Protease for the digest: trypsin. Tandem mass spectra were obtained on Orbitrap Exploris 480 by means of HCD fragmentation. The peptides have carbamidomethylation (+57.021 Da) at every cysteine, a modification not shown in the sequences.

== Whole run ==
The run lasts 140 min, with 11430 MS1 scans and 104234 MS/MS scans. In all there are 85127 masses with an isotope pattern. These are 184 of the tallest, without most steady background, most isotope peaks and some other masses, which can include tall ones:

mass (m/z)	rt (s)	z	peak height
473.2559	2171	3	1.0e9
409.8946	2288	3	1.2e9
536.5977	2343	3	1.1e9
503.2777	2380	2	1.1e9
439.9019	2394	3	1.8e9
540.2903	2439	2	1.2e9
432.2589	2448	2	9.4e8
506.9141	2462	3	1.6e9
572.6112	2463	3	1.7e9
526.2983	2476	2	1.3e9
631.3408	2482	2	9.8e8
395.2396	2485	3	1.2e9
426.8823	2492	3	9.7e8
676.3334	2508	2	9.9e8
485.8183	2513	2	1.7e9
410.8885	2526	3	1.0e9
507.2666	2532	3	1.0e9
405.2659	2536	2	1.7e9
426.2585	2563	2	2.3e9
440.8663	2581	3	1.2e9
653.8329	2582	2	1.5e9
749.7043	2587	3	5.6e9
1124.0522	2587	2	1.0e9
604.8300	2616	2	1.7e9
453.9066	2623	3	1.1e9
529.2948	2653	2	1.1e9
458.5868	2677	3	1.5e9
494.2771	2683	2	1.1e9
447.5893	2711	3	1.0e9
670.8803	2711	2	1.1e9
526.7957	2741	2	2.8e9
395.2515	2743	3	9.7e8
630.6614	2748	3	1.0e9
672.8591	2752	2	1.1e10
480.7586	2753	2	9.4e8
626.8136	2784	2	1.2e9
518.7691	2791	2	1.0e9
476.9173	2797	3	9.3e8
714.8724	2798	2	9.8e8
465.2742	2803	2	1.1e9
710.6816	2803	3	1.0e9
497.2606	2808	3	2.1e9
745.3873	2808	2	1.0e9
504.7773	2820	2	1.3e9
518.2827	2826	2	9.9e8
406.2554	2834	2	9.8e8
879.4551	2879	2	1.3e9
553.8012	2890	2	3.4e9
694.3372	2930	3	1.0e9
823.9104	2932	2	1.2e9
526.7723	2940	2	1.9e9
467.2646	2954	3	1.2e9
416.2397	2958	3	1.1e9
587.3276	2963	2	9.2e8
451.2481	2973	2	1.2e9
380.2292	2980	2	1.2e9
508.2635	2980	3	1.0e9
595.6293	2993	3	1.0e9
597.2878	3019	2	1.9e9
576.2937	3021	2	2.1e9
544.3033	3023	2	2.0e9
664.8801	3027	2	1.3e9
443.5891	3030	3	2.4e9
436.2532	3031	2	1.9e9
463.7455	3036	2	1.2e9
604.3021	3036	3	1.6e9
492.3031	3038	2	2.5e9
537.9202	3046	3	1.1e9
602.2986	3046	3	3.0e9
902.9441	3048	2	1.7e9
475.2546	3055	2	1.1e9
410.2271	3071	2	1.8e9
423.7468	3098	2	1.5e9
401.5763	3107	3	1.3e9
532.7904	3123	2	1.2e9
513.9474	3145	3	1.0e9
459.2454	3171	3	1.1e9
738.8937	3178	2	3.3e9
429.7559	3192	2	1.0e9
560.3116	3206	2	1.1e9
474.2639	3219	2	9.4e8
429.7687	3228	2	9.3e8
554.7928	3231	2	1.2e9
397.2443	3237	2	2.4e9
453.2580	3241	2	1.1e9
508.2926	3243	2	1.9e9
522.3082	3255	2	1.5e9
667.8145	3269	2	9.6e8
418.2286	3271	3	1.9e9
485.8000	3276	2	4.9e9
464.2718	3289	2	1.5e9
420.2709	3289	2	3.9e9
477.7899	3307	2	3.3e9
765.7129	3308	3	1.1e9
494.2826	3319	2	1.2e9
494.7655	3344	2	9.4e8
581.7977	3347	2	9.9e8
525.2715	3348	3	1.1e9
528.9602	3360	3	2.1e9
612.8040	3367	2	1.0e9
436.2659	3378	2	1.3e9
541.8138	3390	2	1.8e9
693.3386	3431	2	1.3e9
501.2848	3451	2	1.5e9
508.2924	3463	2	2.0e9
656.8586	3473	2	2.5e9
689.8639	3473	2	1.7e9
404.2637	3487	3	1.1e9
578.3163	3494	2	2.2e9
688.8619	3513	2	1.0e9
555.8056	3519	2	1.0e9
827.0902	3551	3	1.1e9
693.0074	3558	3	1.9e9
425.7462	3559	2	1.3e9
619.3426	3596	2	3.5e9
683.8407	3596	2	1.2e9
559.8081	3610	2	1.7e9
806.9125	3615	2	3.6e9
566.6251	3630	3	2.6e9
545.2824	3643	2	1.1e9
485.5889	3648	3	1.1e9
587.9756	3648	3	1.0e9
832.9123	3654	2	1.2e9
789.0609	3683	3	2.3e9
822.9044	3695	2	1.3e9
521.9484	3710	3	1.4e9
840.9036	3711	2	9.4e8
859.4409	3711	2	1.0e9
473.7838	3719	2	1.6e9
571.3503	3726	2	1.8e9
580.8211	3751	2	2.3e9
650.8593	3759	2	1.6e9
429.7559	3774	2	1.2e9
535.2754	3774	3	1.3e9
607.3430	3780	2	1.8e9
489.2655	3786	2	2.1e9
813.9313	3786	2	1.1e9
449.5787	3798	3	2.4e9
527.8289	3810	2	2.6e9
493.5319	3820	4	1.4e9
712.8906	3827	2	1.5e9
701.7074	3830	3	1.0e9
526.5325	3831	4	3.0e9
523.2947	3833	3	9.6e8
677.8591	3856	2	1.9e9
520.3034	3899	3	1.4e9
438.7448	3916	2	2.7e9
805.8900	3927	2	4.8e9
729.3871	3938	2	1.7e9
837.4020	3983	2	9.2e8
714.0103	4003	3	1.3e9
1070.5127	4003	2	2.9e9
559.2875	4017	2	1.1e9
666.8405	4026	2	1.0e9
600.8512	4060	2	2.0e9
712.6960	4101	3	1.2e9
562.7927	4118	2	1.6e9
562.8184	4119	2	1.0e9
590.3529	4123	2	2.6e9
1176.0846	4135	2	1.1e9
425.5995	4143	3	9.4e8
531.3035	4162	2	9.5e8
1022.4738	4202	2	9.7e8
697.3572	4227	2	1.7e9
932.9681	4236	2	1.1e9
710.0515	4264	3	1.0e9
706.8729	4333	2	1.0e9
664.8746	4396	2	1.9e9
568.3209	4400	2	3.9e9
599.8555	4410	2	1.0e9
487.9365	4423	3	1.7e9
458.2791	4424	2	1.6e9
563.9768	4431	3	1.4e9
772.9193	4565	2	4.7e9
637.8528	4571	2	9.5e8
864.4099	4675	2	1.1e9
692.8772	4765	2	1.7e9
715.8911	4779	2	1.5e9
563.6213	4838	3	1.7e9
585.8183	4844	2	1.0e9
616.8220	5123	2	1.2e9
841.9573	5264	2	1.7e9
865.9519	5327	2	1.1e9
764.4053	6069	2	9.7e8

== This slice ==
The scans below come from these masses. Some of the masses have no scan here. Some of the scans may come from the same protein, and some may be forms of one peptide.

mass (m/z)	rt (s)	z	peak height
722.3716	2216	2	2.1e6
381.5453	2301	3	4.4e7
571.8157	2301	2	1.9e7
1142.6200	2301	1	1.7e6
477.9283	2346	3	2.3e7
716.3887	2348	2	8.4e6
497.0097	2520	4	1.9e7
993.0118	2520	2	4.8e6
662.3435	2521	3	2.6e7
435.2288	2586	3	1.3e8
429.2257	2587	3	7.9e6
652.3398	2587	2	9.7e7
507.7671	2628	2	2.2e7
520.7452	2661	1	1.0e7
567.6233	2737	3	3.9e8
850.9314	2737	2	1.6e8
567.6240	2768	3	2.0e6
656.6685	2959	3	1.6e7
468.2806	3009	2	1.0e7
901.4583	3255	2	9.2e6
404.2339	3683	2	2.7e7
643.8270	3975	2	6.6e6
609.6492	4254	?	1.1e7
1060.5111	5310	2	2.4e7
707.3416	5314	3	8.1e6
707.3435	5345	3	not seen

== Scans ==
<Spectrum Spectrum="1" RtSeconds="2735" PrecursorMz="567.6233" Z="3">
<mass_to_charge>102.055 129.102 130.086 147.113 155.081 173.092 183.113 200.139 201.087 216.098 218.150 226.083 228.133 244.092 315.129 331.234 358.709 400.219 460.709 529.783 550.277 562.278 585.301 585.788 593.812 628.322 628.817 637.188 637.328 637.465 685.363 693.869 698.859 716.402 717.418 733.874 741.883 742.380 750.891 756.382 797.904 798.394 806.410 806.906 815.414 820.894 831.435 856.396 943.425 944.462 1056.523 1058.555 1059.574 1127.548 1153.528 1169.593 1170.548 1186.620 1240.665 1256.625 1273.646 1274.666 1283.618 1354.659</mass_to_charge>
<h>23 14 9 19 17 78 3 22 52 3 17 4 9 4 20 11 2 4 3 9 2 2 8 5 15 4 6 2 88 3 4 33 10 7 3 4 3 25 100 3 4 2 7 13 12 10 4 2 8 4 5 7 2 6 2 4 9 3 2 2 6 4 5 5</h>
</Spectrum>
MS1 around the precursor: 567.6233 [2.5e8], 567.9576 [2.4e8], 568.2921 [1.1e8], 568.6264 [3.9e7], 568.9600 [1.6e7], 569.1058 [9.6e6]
Putative IDs:
  AENLSQNIDRNDLAK: 0.99
Protein: CAP-Gly protein (DWX27_03685, A0AAQ0RU75, Bacteroides intestinalis)
Peak labels:
y13++	750.891
y11++	637.328
a2+	173.092
b2+	201.087
y12++	693.869
y13-NH3++	742.380
imm E	102.055
y2-H2O+	200.139
b3+	315.129
y1+	147.113
y2+	218.150
y10++	593.812
y1-H2O+	129.102
y14-NH3++	806.906
y14++	815.414
y3+	331.234
y1-NH3+	130.086
int(NL)	228.133
y9++	529.783
y10-NH3++	585.301
y14-H2O++	806.410
y6+	716.402
y9+	1058.555
y11+	1273.646
y11-NH3++	628.817
int(EN)	244.092
y11-H2O++	628.322
int(EN-H2O)	226.083
y10-NH3+	1169.593
y7+	831.435
y12-NH3++	685.363
int(SQ)	216.098
y13-H2O++	741.883
y10+	1186.620
b10-H2O++	562.278
y11-NH3+	1256.625
y6++	358.709

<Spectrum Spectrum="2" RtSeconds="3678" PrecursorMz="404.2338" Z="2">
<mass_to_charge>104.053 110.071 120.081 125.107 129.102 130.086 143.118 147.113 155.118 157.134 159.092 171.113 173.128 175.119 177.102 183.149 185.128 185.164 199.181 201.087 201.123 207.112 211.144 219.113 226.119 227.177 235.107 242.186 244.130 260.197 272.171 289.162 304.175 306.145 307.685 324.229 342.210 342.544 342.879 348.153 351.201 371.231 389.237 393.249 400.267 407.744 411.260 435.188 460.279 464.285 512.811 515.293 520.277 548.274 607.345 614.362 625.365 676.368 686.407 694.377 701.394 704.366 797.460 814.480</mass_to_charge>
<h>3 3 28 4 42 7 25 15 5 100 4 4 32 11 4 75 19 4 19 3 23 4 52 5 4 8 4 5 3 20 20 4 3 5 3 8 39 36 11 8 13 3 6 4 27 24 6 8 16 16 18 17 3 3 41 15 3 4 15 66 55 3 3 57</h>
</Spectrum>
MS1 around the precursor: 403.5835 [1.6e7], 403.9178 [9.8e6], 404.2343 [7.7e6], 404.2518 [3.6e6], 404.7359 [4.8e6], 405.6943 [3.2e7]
Putative IDs:
  LSFAELK: 0.95
Protein: CAP-Gly protein (DWX27_03685, A0AAQ0RU75, Bacteroides intestinalis)
Peak labels:
y6+	694.377
y1-H2O+	129.102
y5+	607.345
a2+	173.128
imm F	120.081
b2+	201.123
y2+	260.197
y4+	460.279
y1+	147.113
int(FAE)	348.153
int(SFAE)	435.188
y1-NH3+	130.086
y3+	389.237
int(SFA)	306.145
y2-H2O+	242.186
y6-H2O+	676.368
y3-H2O+	371.231
a5+	520.277
b5+	548.274
y5++	304.175
Further peaks fit a co-eluting peptide: ALPLLSVDKPR, 3+, precursor 403.58. Ions: y1+ 175.119, b2+ 185.128, y2+ 272.171, y3+ 400.267, y4+ 515.293, y5+ 614.362, y6+ 701.394, y7+ 814.480

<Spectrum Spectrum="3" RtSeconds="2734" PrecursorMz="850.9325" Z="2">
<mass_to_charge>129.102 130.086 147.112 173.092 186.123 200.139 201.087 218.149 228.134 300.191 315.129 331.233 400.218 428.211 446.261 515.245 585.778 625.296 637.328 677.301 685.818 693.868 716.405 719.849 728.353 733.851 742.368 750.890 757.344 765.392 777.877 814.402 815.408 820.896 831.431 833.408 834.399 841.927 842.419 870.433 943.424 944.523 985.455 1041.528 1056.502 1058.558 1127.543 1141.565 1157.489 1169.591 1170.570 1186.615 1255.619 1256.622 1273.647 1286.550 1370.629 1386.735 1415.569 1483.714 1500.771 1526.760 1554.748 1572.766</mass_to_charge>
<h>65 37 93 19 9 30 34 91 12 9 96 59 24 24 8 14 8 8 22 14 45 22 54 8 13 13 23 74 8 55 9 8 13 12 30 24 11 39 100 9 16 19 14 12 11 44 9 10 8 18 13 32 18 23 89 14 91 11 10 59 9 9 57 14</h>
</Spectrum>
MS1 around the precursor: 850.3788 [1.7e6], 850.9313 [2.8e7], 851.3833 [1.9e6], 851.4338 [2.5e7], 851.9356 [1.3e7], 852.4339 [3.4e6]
The same neutral mass as scan 1, at another charge and at about the same time. Shared peaks include that scan's y7+, y9+, y10+, y11+, y11++, y12++, y13++ and y14++.
Putative IDs:
  AENLSQNIDRNDLAK: 0.99
Protein: CAP-Gly protein (DWX27_03685, A0AAQ0RU75, Bacteroides intestinalis)
Peak labels:
p-NH3++	842.419
b3+	315.129
y1+	147.112
y2+	218.149
b12+	1370.629
y11+	1273.647
y13++	750.890
y1-H2O+	129.102
b13+	1483.714
y3+	331.233
b14+	1554.748
y6+	716.405
b12++	685.818
y9+	1058.558
p-H2O++	841.927
y1-NH3+	130.086
b2+	201.087
y10+	1186.615
y7+	831.431
y2-H2O+	200.139
b4+	428.211
a4+	400.218
y11-NH3+	1256.622
y11++	637.328
y12++	693.868
a2+	173.092
y10-NH3+	1169.591
b12-NH3++	677.301
b5+	515.245
b9+	985.455
y14++	815.408
b13-NH3++	733.851
int(NL)	228.134
y9-NH3+	1041.528
y12+	1386.735
b10+	1141.565
b14++	777.877
b8+	870.433
a14+	1526.760
y13+	1500.771
y4+	446.261
b7+	757.344
y7-NH3+	814.402
b6-H2O+	625.296

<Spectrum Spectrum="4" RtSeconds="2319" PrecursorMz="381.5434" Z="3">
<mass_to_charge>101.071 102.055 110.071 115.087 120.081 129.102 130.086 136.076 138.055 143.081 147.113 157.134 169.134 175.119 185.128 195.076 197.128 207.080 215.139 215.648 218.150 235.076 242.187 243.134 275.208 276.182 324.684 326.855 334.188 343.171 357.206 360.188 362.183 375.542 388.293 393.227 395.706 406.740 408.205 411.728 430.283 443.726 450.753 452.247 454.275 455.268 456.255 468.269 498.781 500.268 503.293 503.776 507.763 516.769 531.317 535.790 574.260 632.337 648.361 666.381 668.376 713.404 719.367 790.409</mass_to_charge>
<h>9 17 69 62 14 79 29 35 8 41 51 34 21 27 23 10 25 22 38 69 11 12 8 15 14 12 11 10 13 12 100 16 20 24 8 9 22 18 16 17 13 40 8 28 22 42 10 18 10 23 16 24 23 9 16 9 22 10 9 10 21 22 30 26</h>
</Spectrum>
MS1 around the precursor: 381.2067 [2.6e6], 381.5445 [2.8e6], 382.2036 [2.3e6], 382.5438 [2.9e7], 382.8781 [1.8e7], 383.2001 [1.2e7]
Putative IDs:
  ELHPDYLKK: 0.99
Protein: CAP-Gly protein (DWX27_03685, A0AAQ0RU75, Bacteroides intestinalis)
Peak labels:
y1-H2O+	129.102
imm H	110.071
y1+	147.113
a2+	215.139
imm Y	136.076
y1-NH3+	130.086
p-H2O+++	375.542
b5-H2O+	574.260
b3-H2O+	362.183
a1+	102.055
b2+	243.134
y2+	275.208
y4++	276.182
y8-NH3++	498.781
y5+	666.381
y7++	450.753
y3+	388.293

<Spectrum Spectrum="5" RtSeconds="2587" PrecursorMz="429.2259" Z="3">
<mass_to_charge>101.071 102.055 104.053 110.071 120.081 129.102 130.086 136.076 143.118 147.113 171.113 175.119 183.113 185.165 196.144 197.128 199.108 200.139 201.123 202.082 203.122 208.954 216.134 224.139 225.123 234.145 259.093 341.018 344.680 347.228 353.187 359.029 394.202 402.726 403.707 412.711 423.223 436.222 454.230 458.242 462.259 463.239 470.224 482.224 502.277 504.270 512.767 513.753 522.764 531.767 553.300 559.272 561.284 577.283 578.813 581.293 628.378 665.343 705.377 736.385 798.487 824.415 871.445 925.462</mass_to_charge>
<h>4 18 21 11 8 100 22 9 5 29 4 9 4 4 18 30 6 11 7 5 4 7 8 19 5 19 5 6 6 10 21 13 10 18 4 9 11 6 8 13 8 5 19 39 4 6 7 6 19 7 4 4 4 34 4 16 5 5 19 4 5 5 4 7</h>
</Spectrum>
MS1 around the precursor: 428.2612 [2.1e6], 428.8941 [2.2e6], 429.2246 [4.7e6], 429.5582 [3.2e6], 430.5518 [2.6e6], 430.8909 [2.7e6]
Putative IDs:
  QLEE(-h2o)VKDDLSK: 0.75
  QLE(-h2o)EVKDDLSK: 0.10
Protein: CAP-Gly protein (DWX27_03685, A0AAQ0RU75, Bacteroides intestinalis)
Peak labels for the leading candidate:
y1-H2O+	129.102
b4+	482.224
y5+	577.283
y1+	147.113
y1-NH3+	130.086
y2+	234.145
y9++	522.764
b2-H2O+	224.139
b8++	470.224
y6+	705.377
imm E	102.055
y7++	402.726
b5+	581.293
y8++	458.242
p-H2O+++	423.223
y3+	347.228
b7++	412.711
y2-H2O+	216.134
a4+	454.230
y4+	462.259
int(LS)	201.123
y9-H2O++	513.753
y6-NH3++	344.680
b7+	824.415
b2-NH3+	225.123
a5+	553.300
y5-H2O+	559.272
int(LS-H2O)	183.113
a1+	101.071
b7-H2O++	403.707

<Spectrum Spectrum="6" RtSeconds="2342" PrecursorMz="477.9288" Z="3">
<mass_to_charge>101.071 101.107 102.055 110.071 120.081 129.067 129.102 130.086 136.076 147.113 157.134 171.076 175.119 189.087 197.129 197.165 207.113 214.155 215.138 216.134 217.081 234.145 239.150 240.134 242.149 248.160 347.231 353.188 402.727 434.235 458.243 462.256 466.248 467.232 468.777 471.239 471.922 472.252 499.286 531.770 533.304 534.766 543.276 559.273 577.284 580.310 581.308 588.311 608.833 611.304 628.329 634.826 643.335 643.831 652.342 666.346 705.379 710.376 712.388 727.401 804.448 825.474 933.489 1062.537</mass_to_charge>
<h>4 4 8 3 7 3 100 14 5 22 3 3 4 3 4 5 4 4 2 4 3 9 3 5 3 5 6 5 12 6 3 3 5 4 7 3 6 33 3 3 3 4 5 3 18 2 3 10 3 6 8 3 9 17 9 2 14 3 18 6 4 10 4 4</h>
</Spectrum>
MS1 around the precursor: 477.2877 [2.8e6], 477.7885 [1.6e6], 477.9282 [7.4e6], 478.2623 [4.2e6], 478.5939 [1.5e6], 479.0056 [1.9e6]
Putative IDs:
  KQLEEVKDDLSK: 0.99
Protein: CAP-Gly protein (DWX27_03685, A0AAQ0RU75, Bacteroides intestinalis)
Peak labels:
y1-H2O+	129.102
p-NH3+++	472.252
y1+	147.113
y5+	577.284
y11-NH3++	643.831
y1-NH3+	130.086
y6+	705.379
y7++	402.727
y10++	588.311
y2+	234.145
b11++	643.335
y11++	652.342
b5+	628.329
imm E	102.055
b2-H2O++	120.081
y3+	347.231
p-H2O+++	471.922
b6+	727.401
b5-NH3+	611.304
b2-NH3+	240.134
b9++	543.276
int(QL-CO)	214.155
imm Q	101.071
y9+	1062.537
a1+	101.107
y8+	933.489
y7+	804.448
y2-H2O+	216.134
b9-NH3++	534.766
y4+	462.256
y8-H2O++	458.243
b6-NH3+	710.376
y5-H2O+	559.273
b11-NH3++	634.826
b4+	499.286
y9++	531.770
b2-H2O+	239.150
int(QL)	242.149

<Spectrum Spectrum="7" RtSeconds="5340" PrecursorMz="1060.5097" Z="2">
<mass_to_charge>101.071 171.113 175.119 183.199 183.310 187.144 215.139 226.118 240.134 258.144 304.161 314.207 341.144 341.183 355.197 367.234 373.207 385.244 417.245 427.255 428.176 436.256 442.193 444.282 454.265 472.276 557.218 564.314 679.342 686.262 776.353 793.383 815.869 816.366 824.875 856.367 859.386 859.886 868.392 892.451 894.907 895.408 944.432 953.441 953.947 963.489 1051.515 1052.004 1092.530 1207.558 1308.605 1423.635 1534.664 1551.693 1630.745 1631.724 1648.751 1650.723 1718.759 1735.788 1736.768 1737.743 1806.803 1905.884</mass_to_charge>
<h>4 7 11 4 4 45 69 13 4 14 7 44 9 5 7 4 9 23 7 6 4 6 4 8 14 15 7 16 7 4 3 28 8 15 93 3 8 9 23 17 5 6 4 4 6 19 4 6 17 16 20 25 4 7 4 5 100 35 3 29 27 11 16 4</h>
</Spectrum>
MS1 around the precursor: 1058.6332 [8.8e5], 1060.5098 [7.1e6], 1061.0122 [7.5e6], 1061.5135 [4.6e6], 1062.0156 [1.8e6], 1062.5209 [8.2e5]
Putative IDs:
  TIVASPQDTDEAVNDFLER: 0.99
Protein: CAP-Gly protein (DWX27_03685, A0AAQ0RU75, Bacteroides intestinalis)
Peak labels:
y14+	1648.751
y14++	824.875
b2+	215.139
a2+	187.144
b3+	314.207
y15+	1735.788
y6+	793.383
y12+	1423.635
y15++	868.392
b4+	385.244
y11+	1308.605
y8+	963.489
y7+	892.451
y9+	1092.530
y16+	1806.803
y10+	1207.558
y4+	564.314
b5+	472.276
y14-NH3++	816.366
b5-H2O+	454.265
int(VAS)	258.144
int(PQ)	226.118
y1+	175.119
y15-NH3++	859.886
int(PQD)	341.144
y14-H2O++	815.869
a5+	444.282
y15-H2O++	859.386
y13+	1551.693
int(VASP)	355.197
y3+	417.245
y2+	304.161
y5+	679.342
int(VA)	171.113
int(PQDTD)	557.218
y16-H2O++ isotope	895.408
y17++ isotope	953.947
p-NH3++	1052.004
y14-NH3+	1631.724
y16-H2O++	894.907
y17+	1905.884
int(SPQD)	428.176
y17++	953.441
imm Q	101.071
int(PQDT)	442.193
y13-NH3+	1534.664
int(VAS-H2O)	240.134
b4-H2O+	367.234
y17-H2O++	944.432
y14-H2O+	1630.745
int(PQDTDE)	686.262
y15-NH3+	1718.759
y13++	776.353

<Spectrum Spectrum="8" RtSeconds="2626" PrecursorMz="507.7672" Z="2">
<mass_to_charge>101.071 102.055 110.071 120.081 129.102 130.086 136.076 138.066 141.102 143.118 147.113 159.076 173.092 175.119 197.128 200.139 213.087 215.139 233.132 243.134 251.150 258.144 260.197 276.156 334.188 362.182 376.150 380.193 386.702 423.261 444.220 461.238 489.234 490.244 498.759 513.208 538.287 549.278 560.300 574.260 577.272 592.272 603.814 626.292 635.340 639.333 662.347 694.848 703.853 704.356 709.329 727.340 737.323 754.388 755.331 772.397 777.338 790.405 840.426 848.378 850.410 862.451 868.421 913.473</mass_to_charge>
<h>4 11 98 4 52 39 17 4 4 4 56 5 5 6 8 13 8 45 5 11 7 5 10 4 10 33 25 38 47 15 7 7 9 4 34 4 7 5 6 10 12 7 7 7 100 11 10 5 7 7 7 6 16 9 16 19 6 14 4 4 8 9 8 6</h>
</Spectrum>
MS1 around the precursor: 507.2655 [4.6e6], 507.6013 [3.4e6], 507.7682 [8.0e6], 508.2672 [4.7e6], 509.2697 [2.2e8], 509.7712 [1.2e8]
Compared with scan 4, the neutral mass is about 128.09 Da lighter. The peaks in common include that scan's b2+ and y1+. Shifted by that mass, divided by the ion's charge: that scan's y3+ to 260.197 (y2+ here), y5+ to 538.287 (y4+ here), y7++ to 386.702 (y6++ here).
Putative IDs:
  ELHPDYLK: 0.99
Protein: CAP-Gly protein (DWX27_03685, A0AAQ0RU75, Bacteroides intestinalis)
Peak labels:
y5+	635.340
imm H	110.071
y1+	147.113
y1-H2O+	129.102
y6++	386.702
a2+	215.139
y1-NH3+	130.086
b3+	380.193
p-H2O++	498.759
b3-H2O+	362.182
int(PDY)	376.150
y6+	772.397
imm Y	136.076
b6-H2O+	737.323
b6+	755.331
y3+	423.261
a1+	102.055
b2+	243.134
y2+	260.197
b5-H2O+	574.260
y6-H2O+	754.388
int(PDYL)	489.234
int(PD)	213.087
b7-H2O+	850.410
b7+	868.421
y4+	538.287
b5+	592.272
int(LH)	251.150
a6+	727.340
int(HPDY)	513.208
a7+	840.426

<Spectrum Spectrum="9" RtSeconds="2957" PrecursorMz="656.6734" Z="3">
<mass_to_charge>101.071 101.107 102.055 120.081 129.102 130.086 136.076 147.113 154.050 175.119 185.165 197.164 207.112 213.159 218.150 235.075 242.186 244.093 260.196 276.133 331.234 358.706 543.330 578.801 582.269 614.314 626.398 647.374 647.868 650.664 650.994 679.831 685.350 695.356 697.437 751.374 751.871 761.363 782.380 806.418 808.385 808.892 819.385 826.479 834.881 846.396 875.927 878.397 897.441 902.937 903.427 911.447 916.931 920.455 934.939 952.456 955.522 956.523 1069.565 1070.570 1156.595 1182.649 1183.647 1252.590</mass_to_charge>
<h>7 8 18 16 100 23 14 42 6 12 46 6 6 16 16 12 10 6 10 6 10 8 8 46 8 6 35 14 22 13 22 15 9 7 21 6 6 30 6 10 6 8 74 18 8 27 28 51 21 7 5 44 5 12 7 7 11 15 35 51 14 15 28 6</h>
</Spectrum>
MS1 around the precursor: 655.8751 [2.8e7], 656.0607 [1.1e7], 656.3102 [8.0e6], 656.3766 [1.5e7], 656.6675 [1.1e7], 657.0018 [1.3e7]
Against scan 3, this peptide measures about 267.15 Da heavier. Shared peaks include that scan's y1+, y2+ and y3+. Shifted by that mass, divided by the ion's charge: scan 3's b5+ to 782.380 (b7+ here), b9+ to 1252.590 (b11+ here), b12++ to 819.385 (b14++ here), b14++ to 911.447 (b16++ here).
Putative IDs:
  (pyro)-QRAENLSQNIDRNDLAK: 0.90
Protein: CAP-Gly protein (DWX27_03685, A0AAQ0RU75, Bacteroides intestinalis)
Peak labels:
y1-H2O+	129.102
b14++	819.385
b16++	911.447
y1+	147.113
b15++	875.927
y1-NH3+	130.086
p-NH3+++	650.994
imm E	102.055
y2+	218.150
p-H2O+++	650.664
y3+	331.234
y12-NH3++	685.350
imm K	101.107
y6++	358.706
imm Q	101.071
b16-NH3++	902.937
b11+	1252.590
b7+	782.380
Further peaks fit a co-eluting peptide: KLNEEAPGILAR, 2+, precursor 655.87. Ions: y1+ 175.119, b2+ 242.186, b5+ 614.314, y6+ 626.398, y7+ 697.437, y8+ 826.479, y9+ 955.522, y10+ 1069.565, y11+ 1182.649

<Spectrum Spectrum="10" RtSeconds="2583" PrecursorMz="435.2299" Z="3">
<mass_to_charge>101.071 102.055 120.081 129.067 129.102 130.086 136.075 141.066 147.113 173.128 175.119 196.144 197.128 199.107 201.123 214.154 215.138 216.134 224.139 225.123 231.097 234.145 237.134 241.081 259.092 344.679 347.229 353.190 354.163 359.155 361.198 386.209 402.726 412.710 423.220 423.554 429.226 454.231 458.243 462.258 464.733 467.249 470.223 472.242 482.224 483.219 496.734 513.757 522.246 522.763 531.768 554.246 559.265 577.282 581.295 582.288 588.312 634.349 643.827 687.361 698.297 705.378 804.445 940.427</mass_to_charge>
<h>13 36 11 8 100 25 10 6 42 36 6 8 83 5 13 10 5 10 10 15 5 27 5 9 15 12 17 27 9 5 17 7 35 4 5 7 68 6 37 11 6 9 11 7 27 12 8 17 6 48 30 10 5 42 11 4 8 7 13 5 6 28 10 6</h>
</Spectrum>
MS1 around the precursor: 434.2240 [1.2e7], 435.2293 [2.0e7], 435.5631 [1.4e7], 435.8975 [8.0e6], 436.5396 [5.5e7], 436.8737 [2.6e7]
Compared with scan 6, the neutral mass is about 128.10 Da lighter. The peaks in common include that scan's y3+, y4+, y5+, y6+, y7+, y7++, y9++ and y10++.
Putative IDs:
  QLEEVKDDLSK: 0.99
Protein: CAP-Gly protein (DWX27_03685, A0AAQ0RU75, Bacteroides intestinalis)
Peak labels:
y1-H2O+	129.102
p-H2O+++	429.226
y9-H2O++	522.763
y1+	147.113
y5+	577.282
y8-H2O++	458.243
imm E	102.055
int(LS-CO)	173.128
y7++	402.726
y9++	531.768
y6+	705.378
y2+	234.145
b4-H2O+	482.224
y6++	353.190
y1-NH3+	130.086
y3+	347.229
b2-NH3+	225.123
int(EE)	259.092
a1+	101.071
int(LS)	201.123
y6-NH3++	344.679
y4+	462.258
b8-H2O++	470.223
b5-H2O+	581.295
y7+	804.445
b2-H2O+	224.139
a2+	214.154
y2-H2O+	216.134
int(EE-H2O)	241.081
y8++	467.249
b3-NH3+	354.163
y10++	588.312
int(EVKD)	472.242
b8-NH3+	940.427
int(EE-CO)	231.097
y6-H2O+	687.361
int(KDD)	359.155
b7-H2O++	412.710

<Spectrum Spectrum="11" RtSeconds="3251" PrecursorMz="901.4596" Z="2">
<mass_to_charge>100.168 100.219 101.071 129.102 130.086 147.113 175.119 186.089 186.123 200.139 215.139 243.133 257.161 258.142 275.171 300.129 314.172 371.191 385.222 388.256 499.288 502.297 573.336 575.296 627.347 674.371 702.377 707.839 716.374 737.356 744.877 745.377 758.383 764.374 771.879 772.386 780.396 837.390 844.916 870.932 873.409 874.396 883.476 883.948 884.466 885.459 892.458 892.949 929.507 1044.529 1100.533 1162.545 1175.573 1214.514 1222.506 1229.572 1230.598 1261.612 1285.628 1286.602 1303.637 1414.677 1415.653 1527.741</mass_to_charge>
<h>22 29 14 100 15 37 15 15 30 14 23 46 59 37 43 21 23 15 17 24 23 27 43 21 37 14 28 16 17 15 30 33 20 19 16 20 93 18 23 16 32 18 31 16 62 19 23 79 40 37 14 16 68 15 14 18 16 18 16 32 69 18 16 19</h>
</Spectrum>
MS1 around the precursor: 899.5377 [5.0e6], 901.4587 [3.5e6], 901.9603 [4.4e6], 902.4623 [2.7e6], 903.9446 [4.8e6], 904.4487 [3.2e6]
Putative IDs:
  IEAGKQMDNLEANLQK: 0.99
Protein: CAP-Gly protein (DWX27_03685, A0AAQ0RU75, Bacteroides intestinalis)
Peak labels:
y1-H2O+	129.102
y14++	780.396
p-NH3++	892.949
y11+	1303.637
y10+	1175.573
y2-H2O+	257.161
b2+	243.133
y5+	573.336
y2+	275.171
y8+	929.507
y1+	147.113
y9+	1044.529
y2-NH3+	258.142
b6+	627.347
y13++ isotope	745.377
y11-NH3+	1286.602
b8+	873.409
y13++	744.877
int(GK)	186.123
y6+	702.377
y4+	502.297
y3+	388.256
y15++	844.916
b5+	499.288
a2+	215.139
b3+	314.172
p-H2O++	892.458
y14-NH3++ isotope	772.386
b7+	758.383
b14++	764.374
b14+	1527.741
b11+	1229.572
b13+	1414.677
int(AGKQ)	385.222
y12++	716.374
y11-H2O+	1285.628
y14-NH3++	771.879
b13++	707.839
int(AN)	186.089
b4+	371.191
y1-NH3+	130.086
b10+	1100.533
imm Q	101.071

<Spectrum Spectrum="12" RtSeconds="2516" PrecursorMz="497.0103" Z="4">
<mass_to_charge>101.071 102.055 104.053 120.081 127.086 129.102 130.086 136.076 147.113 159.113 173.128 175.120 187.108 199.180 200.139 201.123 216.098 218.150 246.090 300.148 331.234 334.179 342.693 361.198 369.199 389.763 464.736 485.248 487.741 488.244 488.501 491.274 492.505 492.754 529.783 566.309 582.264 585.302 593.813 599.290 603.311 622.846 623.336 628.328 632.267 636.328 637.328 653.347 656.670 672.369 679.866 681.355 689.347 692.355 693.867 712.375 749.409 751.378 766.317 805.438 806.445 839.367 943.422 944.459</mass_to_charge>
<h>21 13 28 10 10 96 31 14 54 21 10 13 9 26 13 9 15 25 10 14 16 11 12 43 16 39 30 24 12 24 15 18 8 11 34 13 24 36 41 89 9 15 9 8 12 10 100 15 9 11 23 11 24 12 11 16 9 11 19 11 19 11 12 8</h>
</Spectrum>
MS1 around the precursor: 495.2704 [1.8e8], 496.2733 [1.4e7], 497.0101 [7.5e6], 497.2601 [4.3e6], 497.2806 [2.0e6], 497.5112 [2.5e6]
Relative to scan 9, the neutral mass is about 17.01 Da heavier. Recurring here: scan 9's y1+, y2+ and y3+.
Putative IDs:
  QRAENLSQNIDRNDLAK: 0.99
Protein: CAP-Gly protein (DWX27_03685, A0AAQ0RU75, Bacteroides intestinalis)
Peak labels:
y11++	637.328
y1-H2O+	129.102
b5+	599.290
y1+	147.113
y10++	593.813
y10-NH3++	585.302
y9++	529.783
y1-NH3+	130.086
y2+	218.150
b5-NH3+	582.264
b4+	485.248
a1+	101.071
b6+	712.375
y3+	331.234
int(SQ)	216.098
b5++	300.148
imm E	102.055
y2-H2O+	200.139
y12++	693.867
p-NH3++++	492.754
y2-NH3+	201.123
y11-H2O++	628.328
p-H2O++++	492.505

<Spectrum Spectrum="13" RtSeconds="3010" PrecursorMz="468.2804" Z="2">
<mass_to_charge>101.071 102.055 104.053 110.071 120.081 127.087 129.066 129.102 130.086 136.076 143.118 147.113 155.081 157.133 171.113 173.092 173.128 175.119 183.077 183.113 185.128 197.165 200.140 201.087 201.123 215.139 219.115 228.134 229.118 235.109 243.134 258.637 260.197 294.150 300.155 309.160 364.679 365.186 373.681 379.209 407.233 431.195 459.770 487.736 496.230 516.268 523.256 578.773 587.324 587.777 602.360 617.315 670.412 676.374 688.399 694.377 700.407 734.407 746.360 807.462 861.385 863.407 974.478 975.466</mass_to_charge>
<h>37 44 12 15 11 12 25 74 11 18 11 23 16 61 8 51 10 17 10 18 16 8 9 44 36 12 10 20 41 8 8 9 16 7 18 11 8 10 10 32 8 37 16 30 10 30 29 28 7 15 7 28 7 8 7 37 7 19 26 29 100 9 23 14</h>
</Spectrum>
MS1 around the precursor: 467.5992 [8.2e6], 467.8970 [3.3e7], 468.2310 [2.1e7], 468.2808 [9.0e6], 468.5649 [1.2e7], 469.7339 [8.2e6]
Relative to scan 2, the neutral mass is about 128.09 Da heavier. The peaks in common include that scan's y1+, y2+ and y6+. Moved by the same mass: scan 2's b5+ to 676.374 (b6+ here).
Putative IDs:
  KLSFAELK: 0.85
Protein: CAP-Gly protein (DWX27_03685, A0AAQ0RU75, Bacteroides intestinalis)
Peak labels:
y1-H2O+	129.102
imm E	102.055
y6+	694.377
y7+	807.462
y1+	147.113
p-NH3++	459.770
y2+	260.197
y1-NH3+	130.086
imm F	120.081
b6+	676.374
Further peaks fit a co-eluting peptide: GAVEAIDETHGFR, 3+, precursor 467.90. Ions: b2+ 129.066, y1+ 175.119, b3+ 228.134, y3+ 379.209, y4+ 516.268, y5+ 617.315, y6+ 746.360, y7+ 861.385

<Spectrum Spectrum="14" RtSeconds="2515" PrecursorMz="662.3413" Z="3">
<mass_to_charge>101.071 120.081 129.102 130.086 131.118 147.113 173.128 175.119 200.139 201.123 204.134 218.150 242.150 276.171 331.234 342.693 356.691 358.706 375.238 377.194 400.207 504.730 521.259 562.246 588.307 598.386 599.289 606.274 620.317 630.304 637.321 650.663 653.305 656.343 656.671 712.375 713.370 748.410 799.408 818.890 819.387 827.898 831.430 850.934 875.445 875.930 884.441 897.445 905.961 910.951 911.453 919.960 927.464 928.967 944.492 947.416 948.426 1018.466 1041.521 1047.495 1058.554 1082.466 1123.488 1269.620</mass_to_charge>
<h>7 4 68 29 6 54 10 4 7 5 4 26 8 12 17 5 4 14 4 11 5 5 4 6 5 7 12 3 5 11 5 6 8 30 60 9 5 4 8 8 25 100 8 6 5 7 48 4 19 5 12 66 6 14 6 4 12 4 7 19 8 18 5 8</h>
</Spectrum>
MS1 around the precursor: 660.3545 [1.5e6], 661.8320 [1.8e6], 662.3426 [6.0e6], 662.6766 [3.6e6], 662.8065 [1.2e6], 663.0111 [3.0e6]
The same neutral mass as scan 12, in a different charge state and at about the same time. Recurring here: that scan's b5+, b6+, y1+, y2+ and y3+.
Putative IDs:
  QRAENLSQNIDRNDLAK: 0.99
Protein: CAP-Gly protein (DWX27_03685, A0AAQ0RU75, Bacteroides intestinalis)
Peak labels:
b14++	827.898
y1-H2O+	129.102
b16++	919.960
p-NH3+++	656.671
y1+	147.113
b15++	884.441
p-H2O+++	656.343
y1-NH3+	130.086
y2+	218.150
b14-NH3++	819.387
y3+	331.234
y6++	358.706
b16-NH3++	911.453
b5+	599.289
b6+	712.375
y9+	1058.554
b11+	1269.620
b14-H2O++	818.890
y7+	831.430
b7+	799.408
a1+	101.071
b15-NH3++	875.930
y2-H2O+	200.139
b8+	927.464
y15++	850.934
y2-NH3+	201.123
b16-H2O++	910.951
b7++	400.207
b12++	713.370
b6++	356.691
b9++	521.259

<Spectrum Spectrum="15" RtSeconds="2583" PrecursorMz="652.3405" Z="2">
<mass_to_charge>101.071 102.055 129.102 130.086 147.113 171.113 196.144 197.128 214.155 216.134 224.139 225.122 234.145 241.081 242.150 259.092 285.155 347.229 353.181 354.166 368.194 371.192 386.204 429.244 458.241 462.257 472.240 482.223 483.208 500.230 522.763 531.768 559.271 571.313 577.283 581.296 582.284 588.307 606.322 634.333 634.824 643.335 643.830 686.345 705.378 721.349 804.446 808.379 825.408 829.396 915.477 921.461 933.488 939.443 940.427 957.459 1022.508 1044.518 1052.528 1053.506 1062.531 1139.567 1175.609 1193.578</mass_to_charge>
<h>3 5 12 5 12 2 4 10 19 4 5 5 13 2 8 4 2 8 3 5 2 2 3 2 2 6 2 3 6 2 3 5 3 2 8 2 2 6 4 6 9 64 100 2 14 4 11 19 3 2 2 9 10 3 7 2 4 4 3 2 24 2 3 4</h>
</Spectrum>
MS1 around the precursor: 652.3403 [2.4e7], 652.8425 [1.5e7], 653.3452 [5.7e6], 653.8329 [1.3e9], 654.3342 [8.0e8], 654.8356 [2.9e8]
The same neutral mass as scan 10, at another charge and at about the same time. The peaks in common include scan 10's y2+, y3+, y4+, y5+, y6+, y7+, y9++ and y10++.
Putative IDs:
  QLEEVKDDLSK: 0.99
Protein: CAP-Gly protein (DWX27_03685, A0AAQ0RU75, Bacteroides intestinalis)
Peak labels:
p-NH3++	643.830
p-H2O++	643.335
y9+	1062.531
a2+	214.155
y6+	705.378
y2+	234.145
y1+	147.113
y1-H2O+	129.102
y7+	804.446
y8+	933.488
b2+	242.150
y3+	347.229
y5+	577.283
b8-NH3+	940.427
y10++	588.307
b4-NH3+	483.208
y4+	462.257
y9++	531.768
y1-NH3+	130.086
imm E	102.055
b2-NH3+	225.122
b3-NH3+	354.166
b2-H2O+	224.139
int(EE)	259.092
y9-H2O+	1044.518
y2-H2O+	216.134
y10+	1175.609
y5-H2O+	559.271
b3-H2O+	353.181
b8-H2O+	939.443
a1+	101.071
b4-H2O+	482.223
b9-H2O+	1052.528
y9-H2O++	522.763
b8+	957.459
y8-H2O++	458.241
b3+	371.192
a4+	472.240
y8-H2O+	915.477
b9-NH3+	1053.506
b5-H2O+	581.296
b10-H2O+	1139.567
int(EE-H2O)	241.081
b4+	500.230

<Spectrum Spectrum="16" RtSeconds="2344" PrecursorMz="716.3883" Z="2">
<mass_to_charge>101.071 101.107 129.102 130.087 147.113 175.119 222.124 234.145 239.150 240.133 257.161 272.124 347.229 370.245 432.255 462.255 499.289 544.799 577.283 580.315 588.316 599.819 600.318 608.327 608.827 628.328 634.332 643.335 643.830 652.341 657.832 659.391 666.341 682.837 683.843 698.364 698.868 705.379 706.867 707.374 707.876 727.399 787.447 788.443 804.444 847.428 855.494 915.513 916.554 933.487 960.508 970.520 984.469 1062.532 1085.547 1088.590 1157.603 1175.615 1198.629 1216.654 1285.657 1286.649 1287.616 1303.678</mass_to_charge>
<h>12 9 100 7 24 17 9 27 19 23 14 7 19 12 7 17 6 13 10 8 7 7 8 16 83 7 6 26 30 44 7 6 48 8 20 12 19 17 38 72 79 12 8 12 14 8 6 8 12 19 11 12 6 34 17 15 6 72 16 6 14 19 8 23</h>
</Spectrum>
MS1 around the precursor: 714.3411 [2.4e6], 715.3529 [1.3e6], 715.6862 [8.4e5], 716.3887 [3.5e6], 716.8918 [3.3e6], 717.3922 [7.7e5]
The same neutral mass as scan 6, at another charge and at about the same time. The peaks in common include scan 6's y4+, y5+, y6+, y7+, y8+, y9+, y10++ and y11++.
Putative IDs:
  KQLEEVKDDLSK: 0.99
Protein: CAP-Gly protein (DWX27_03685, A0AAQ0RU75, Bacteroides intestinalis)
Peak labels:
y1-H2O+	129.102
p-NH3++	707.876
y10+	1175.615
y11++	652.341
y9+	1062.532
y11-NH3++	643.830
y2+	234.145
b11++	643.335
y1+	147.113
b2-NH3+	240.133
y11+	1303.678
y8+	933.487
y3+	347.229
y11-NH3+	1286.649
b2-H2O+	239.150
y6+	705.379
y4+	462.255
b9+	1085.547
b10+	1198.629
b2+	257.161
y7+	804.444
b11+	1285.657
b8+	970.520
imm Q	101.071
b6+	727.399
b3+	370.245
y5+	577.283
a1+	101.107
b10++ isotope	600.318
y1-NH3+	130.087
b5+	628.328
b10++	599.819
y10++	588.316
b4+	499.289
b7+	855.494
y10-H2O+	1157.603
b11-H2O++	634.332

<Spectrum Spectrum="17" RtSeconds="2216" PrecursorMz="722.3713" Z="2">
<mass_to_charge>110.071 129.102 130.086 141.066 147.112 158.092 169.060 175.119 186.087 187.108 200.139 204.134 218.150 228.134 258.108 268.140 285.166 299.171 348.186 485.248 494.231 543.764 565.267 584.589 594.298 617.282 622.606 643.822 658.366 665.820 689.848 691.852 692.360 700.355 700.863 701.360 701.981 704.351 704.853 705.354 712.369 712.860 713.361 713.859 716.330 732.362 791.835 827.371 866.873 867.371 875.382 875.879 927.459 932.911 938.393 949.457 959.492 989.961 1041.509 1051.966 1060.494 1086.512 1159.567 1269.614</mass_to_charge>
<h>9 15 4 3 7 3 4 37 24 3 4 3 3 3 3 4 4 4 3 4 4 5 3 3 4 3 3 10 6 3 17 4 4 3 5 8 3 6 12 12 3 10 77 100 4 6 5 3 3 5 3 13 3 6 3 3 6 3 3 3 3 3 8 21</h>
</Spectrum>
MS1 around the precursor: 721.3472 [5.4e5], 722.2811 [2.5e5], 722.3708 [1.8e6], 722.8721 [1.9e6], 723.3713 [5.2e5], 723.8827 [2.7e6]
Against scan 14, the neutral mass is about 541.27 Da lighter. Recurring here: scan 14's b6+, b8+ and b11+.
Putative IDs:
  QRAENLSQNIDR: 0.99
Protein: CAP-Gly protein (DWX27_03685, A0AAQ0RU75, Bacteroides intestinalis)
Peak labels:
p-NH3++	713.859
p-H2O++	713.361
y1+	175.119
b11+	1269.614
y10+	1159.567
y6+	732.362
y8+	959.492
b2+	285.166
int(NL-CO)	200.139
b4+	485.248
b2-NH3+	268.140
y1-NH3+	158.092
int(NL)	228.134
b9+	1041.509
b8+	927.459
b6+	712.369

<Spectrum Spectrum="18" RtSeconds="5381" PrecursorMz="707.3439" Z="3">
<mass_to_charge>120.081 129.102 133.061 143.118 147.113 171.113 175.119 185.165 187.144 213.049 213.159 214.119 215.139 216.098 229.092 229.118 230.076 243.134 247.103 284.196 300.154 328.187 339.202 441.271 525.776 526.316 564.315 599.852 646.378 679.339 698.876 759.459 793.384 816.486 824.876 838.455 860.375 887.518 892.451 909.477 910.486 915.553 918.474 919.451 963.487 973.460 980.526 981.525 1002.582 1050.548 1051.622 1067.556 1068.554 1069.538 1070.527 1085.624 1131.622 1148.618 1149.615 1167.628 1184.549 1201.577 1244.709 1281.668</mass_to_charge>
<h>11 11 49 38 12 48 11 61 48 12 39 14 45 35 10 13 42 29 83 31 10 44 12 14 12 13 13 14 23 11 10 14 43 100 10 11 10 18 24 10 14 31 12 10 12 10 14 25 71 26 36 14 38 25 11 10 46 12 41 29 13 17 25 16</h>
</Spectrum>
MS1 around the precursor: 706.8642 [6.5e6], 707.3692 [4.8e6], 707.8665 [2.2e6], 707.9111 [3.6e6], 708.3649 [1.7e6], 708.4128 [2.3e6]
Same neutral mass as scan 7, at another charge. Shared peaks include that scan's b2+, y1+, y4+, y5+, y6+, y7+, y8+ and y14++.
Putative IDs:
  TIVASPQDTDEAVNDFLER: 0.90
Protein: CAP-Gly protein (DWX27_03685, A0AAQ0RU75, Bacteroides intestinalis)
Peak labels:
a2+	187.144
b2+	215.139
y6+	793.384
y7+	892.451
y4+	564.315
y8+	963.487
y5+	679.339
imm F	120.081
y1+	175.119
y14++	824.876
Further peaks fit a co-eluting peptide: AVLESVGITDVLAK, 2+, precursor 707.91. Ions: y1+ 147.113, b2+ 171.113, b3+ 284.196, y6+ 646.378, y7+ 759.459, y8+ 816.486, y9+ 915.553, y10+ 1002.582, y11+ 1131.622, y12+ 1244.709

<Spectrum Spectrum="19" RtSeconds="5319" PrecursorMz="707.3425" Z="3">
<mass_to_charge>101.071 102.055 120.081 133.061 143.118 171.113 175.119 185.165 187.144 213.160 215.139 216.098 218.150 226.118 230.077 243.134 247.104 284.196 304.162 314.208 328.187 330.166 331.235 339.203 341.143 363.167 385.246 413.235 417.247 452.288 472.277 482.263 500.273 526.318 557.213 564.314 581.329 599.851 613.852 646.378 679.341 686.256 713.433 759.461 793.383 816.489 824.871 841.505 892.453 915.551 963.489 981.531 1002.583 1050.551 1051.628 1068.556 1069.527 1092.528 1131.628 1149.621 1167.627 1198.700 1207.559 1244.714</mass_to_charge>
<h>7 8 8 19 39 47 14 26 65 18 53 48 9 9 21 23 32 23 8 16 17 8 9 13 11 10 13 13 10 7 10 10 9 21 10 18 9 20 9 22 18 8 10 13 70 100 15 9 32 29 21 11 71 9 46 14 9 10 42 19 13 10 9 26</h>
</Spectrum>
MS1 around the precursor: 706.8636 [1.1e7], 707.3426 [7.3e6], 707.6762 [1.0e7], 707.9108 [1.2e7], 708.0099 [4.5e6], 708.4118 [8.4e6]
Same neutral mass as scan 7, at another charge and at about the same time. Shared peaks include that scan's y4+, y5+, y6+, y7+, y8+, y9+, y10+ and y14++.
Putative IDs:
  TIVASPQDTDEAVNDFLER: 0.99
Protein: CAP-Gly protein (DWX27_03685, A0AAQ0RU75, Bacteroides intestinalis)
Peak labels:
y6+	793.383
a2+	187.144
b2+	215.139
y7+	892.453
y8+	963.489
y4+	564.314
y5+	679.341
b3+	314.208
y14++	824.871
y1+	175.119
b4+	385.246
int(PQD)	341.143
b5+	472.277
y9+	1092.528
y3+	417.247
y10+	1207.559
imm E	102.055
imm F	120.081
y2+	304.162
imm Q	101.071
Further peaks fit a co-eluting peptide: AVLESVGITDVLAK, 2+, precursor 707.91. Ions: b2+ 171.113, y2+ 218.150, b3+ 284.196, y3+ 331.235, b5+ 500.273, y6+ 646.378, y7+ 759.461, y9+ 915.551, y10+ 1002.583, y11+ 1131.628, y12+ 1244.714

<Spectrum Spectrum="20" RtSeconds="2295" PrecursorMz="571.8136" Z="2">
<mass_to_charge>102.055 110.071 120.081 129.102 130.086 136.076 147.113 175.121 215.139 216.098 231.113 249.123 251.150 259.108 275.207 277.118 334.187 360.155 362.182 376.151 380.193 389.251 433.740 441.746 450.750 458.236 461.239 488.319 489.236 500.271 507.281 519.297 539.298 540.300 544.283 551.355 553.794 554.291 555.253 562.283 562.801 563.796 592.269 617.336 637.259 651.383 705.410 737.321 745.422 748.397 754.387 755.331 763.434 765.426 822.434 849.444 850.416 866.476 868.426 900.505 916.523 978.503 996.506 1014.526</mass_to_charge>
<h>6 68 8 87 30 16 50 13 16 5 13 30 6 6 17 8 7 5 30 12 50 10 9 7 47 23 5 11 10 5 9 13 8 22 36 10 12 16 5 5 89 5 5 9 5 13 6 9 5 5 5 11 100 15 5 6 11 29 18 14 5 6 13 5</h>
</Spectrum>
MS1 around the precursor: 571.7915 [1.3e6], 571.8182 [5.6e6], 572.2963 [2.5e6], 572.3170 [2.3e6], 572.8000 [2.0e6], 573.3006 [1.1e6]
The same neutral mass as scan 4, at another charge and at about the same time. The peaks in common include that scan's y1+, y2+ and y7++.
Putative IDs:
  ELHPDYLKK: 0.99
Protein: CAP-Gly protein (DWX27_03685, A0AAQ0RU75, Bacteroides intestinalis)
Peak labels:
y6+	763.434
y1-H2O+	129.102
imm H	110.071
y1+	147.113
b3+	380.193
y7++	450.750
b3-H2O+	362.182
y1-NH3+	130.086
b7+	868.426
y2+	275.207
imm Y	136.076
a2+	215.139
b8+	996.506
int(PDY)	376.151
b6+	755.331
b7-H2O+	850.416
y4+	551.355
int(PDYL)	489.236
b6-H2O+	737.321
y7-H2O++	441.746
b8-H2O+	978.503
a1+	102.055
int(LH)	251.150
y6-H2O+	745.422
b5+	592.269

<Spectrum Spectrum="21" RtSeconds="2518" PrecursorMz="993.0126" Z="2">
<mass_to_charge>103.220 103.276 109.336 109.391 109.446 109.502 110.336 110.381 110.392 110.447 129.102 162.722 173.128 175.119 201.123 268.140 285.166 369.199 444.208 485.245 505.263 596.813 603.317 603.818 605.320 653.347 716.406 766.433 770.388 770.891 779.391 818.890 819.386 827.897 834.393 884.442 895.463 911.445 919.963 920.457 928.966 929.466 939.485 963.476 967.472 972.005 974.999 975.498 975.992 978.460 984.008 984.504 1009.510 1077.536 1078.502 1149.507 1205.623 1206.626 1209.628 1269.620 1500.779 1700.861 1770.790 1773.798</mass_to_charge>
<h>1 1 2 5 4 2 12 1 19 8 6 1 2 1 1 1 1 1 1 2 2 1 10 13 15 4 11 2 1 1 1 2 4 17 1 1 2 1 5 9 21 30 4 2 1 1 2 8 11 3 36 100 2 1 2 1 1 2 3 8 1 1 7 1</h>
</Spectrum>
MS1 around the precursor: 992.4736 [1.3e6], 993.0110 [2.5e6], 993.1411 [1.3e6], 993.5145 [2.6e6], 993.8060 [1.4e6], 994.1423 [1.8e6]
Same neutral mass as scan 14, at another charge and at about the same time. Recurring here: that scan's b11+, b14++, b15++ and b16++.
Putative IDs:
  QRAENLSQNIDRNDLAK: 0.99
Protein: CAP-Gly protein (DWX27_03685, A0AAQ0RU75, Bacteroides intestinalis)
Peak labels:
p-NH3++	984.504
p-H2O++	984.008
b14++	827.897
y6+	716.406
y16-NH3++	920.457
b11+	1269.620
y1-H2O+	129.102
b16++	919.963
b14-NH3++	819.386
b4+	485.245
b14-H2O++	818.890
y13+	1500.779
b15++	884.442
y2-NH3+	201.123
b2+	285.166
b16-NH3++	911.445
int(ENLS)	444.208
b13++ isotope	770.891
y15+	1700.861
b13++	770.388
b2-NH3+	268.140

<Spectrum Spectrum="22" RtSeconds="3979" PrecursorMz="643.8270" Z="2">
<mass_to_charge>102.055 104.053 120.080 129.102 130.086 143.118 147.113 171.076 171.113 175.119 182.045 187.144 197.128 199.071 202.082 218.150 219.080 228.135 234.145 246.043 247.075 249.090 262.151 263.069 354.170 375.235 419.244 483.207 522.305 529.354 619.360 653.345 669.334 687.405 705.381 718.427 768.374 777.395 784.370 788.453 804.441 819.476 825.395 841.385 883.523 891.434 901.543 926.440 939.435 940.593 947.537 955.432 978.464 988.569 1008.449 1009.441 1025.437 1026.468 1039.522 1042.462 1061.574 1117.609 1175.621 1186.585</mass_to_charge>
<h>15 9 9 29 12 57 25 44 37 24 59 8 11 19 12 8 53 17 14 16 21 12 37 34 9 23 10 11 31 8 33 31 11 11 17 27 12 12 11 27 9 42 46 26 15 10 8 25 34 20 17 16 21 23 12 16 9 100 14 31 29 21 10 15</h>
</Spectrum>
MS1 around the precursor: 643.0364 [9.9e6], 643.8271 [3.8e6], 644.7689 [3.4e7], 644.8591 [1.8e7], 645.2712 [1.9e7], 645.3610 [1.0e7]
Against scan 15, the neutral mass is about 17.03 Da lighter. Shared peaks include scan 15's y1+, y2+, y6+, y7+ and y10+. Moved by the same mass: scan 15's b3+ to 354.170, b4+ to 483.207.
Putative IDs:
  (pyro)-QLEEVKDDLSK: 0.90
Protein: CAP-Gly protein (DWX27_03685, A0AAQ0RU75, Bacteroides intestinalis)
Peak labels:
b7+	825.395
y1-H2O+	129.102
y1+	147.113
y6+	705.381
imm E	102.055
y2+	234.145
y1-NH3+	130.086
a2+	197.128
b4+	483.207
y10+	1175.621
y7+	804.441
b3+	354.170
Further peaks fit a co-eluting peptide: DM(ox)SNGDMFLSR, 2+, precursor 644.77. Ions: y1+ 175.119, y2+ 262.151, b2+ 263.069, y3+ 375.235, y4+ 522.305, y5+ 653.345, y6+ 768.374, y8+ 939.435, y9+ 1026.468

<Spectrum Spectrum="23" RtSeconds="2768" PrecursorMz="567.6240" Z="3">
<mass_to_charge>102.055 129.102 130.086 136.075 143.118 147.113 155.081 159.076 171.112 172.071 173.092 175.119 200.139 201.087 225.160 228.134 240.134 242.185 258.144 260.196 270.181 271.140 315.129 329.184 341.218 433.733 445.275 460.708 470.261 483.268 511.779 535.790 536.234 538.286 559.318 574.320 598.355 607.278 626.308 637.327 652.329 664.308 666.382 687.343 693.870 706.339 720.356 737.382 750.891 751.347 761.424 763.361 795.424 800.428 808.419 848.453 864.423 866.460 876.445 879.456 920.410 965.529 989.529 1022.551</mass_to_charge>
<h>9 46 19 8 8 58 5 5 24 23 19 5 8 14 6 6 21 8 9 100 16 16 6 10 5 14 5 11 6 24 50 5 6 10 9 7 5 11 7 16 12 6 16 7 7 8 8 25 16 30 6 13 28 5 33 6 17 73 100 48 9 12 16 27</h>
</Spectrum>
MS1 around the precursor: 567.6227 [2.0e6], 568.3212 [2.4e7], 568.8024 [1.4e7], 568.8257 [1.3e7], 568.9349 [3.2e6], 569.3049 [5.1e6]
Same neutral mass as scan 3, at another charge. The peaks in common include scan 3's b2+, b3+, y1+, y11++, y12++ and y13++.
Putative IDs:
  AENLSQNIDRNDLAK: 0.90
Protein: CAP-Gly protein (DWX27_03685, A0AAQ0RU75, Bacteroides intestinalis)
Peak labels:
y1+	147.113
y1-H2O+	129.102
a2+	173.092
y1-NH3+	130.086
y13++	750.891
y11++	637.327
b2+	201.087
imm E	102.055
y2-H2O+	200.139
y12++	693.870
b3+	315.129
Further peaks fit a co-eluting peptide: LGVAEKYDIK, 2+, precursor 568.32. Ions: b2+ 171.112, y2+ 260.196, b3+ 270.181, b4+ 341.218, b5+ 470.261, y4+ 538.286, b6+ 598.355, y5+ 666.382, y6+ 795.424, y7+ 866.460, b8+ 876.445, y8+ 965.529, b9+ 989.529, y9+ 1022.551

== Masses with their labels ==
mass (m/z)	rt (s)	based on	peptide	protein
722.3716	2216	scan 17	QRAENLSQNIDR	CAP-Gly protein (A0AAQ0RU75)
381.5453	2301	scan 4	ELHPDYLKK	CAP-Gly protein (A0AAQ0RU75)
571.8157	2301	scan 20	ELHPDYLKK	CAP-Gly protein (A0AAQ0RU75)
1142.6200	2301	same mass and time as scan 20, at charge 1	ELHPDYLKK	CAP-Gly protein (A0AAQ0RU75)
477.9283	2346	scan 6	KQLEEVKDDLSK	CAP-Gly protein (A0AAQ0RU75)
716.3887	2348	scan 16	KQLEEVKDDLSK	CAP-Gly protein (A0AAQ0RU75)
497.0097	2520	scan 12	QRAENLSQNIDRNDLAK	CAP-Gly protein (A0AAQ0RU75)
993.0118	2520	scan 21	QRAENLSQNIDRNDLAK	CAP-Gly protein (A0AAQ0RU75)
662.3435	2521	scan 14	QRAENLSQNIDRNDLAK	CAP-Gly protein (A0AAQ0RU75)
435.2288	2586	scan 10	QLEEVKDDLSK	CAP-Gly protein (A0AAQ0RU75)
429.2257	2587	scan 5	QLEE(-h2o)VKDDLSK (site uncertain)	CAP-Gly protein (A0AAQ0RU75)
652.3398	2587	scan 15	QLEEVKDDLSK	CAP-Gly protein (A0AAQ0RU75)
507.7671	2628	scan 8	ELHPDYLK	CAP-Gly protein (A0AAQ0RU75)
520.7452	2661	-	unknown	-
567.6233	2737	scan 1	AENLSQNIDRNDLAK	CAP-Gly protein (A0AAQ0RU75)
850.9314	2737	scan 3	AENLSQNIDRNDLAK	CAP-Gly protein (A0AAQ0RU75)
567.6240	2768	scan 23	AENLSQNIDRNDLAK	CAP-Gly protein (A0AAQ0RU75)
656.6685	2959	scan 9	(pyro)-QRAENLSQNIDRNDLAK	CAP-Gly protein (A0AAQ0RU75)
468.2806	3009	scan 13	KLSFAELK	CAP-Gly protein (A0AAQ0RU75)
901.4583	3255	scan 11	IEAGKQMDNLEANLQK	CAP-Gly protein (A0AAQ0RU75)
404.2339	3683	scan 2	LSFAELK	CAP-Gly protein (A0AAQ0RU75)
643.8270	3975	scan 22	(pyro)-QLEEVKDDLSK	CAP-Gly protein (A0AAQ0RU75)
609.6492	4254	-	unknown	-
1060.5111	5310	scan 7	TIVASPQDTDEAVNDFLER	CAP-Gly protein (A0AAQ0RU75)
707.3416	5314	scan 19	TIVASPQDTDEAVNDFLER	CAP-Gly protein (A0AAQ0RU75)
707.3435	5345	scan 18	TIVASPQDTDEAVNDFLER	CAP-Gly protein (A0AAQ0RU75)

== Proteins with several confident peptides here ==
- Scans 1, 2, 3, 4, 5, 6, 7, 8, 9, 10, 11, 12, 13, 14, 15, 16, 17, 18, 19, 20, 21, 22 and 23: 11 peptides of CAP-Gly protein (DWX27_03685, A0AAQ0RU75, Bacteroides intestinalis). These scans cover residues 3-10, 182-201, 205-223, 226-242 and 271-286 of its 344 residues.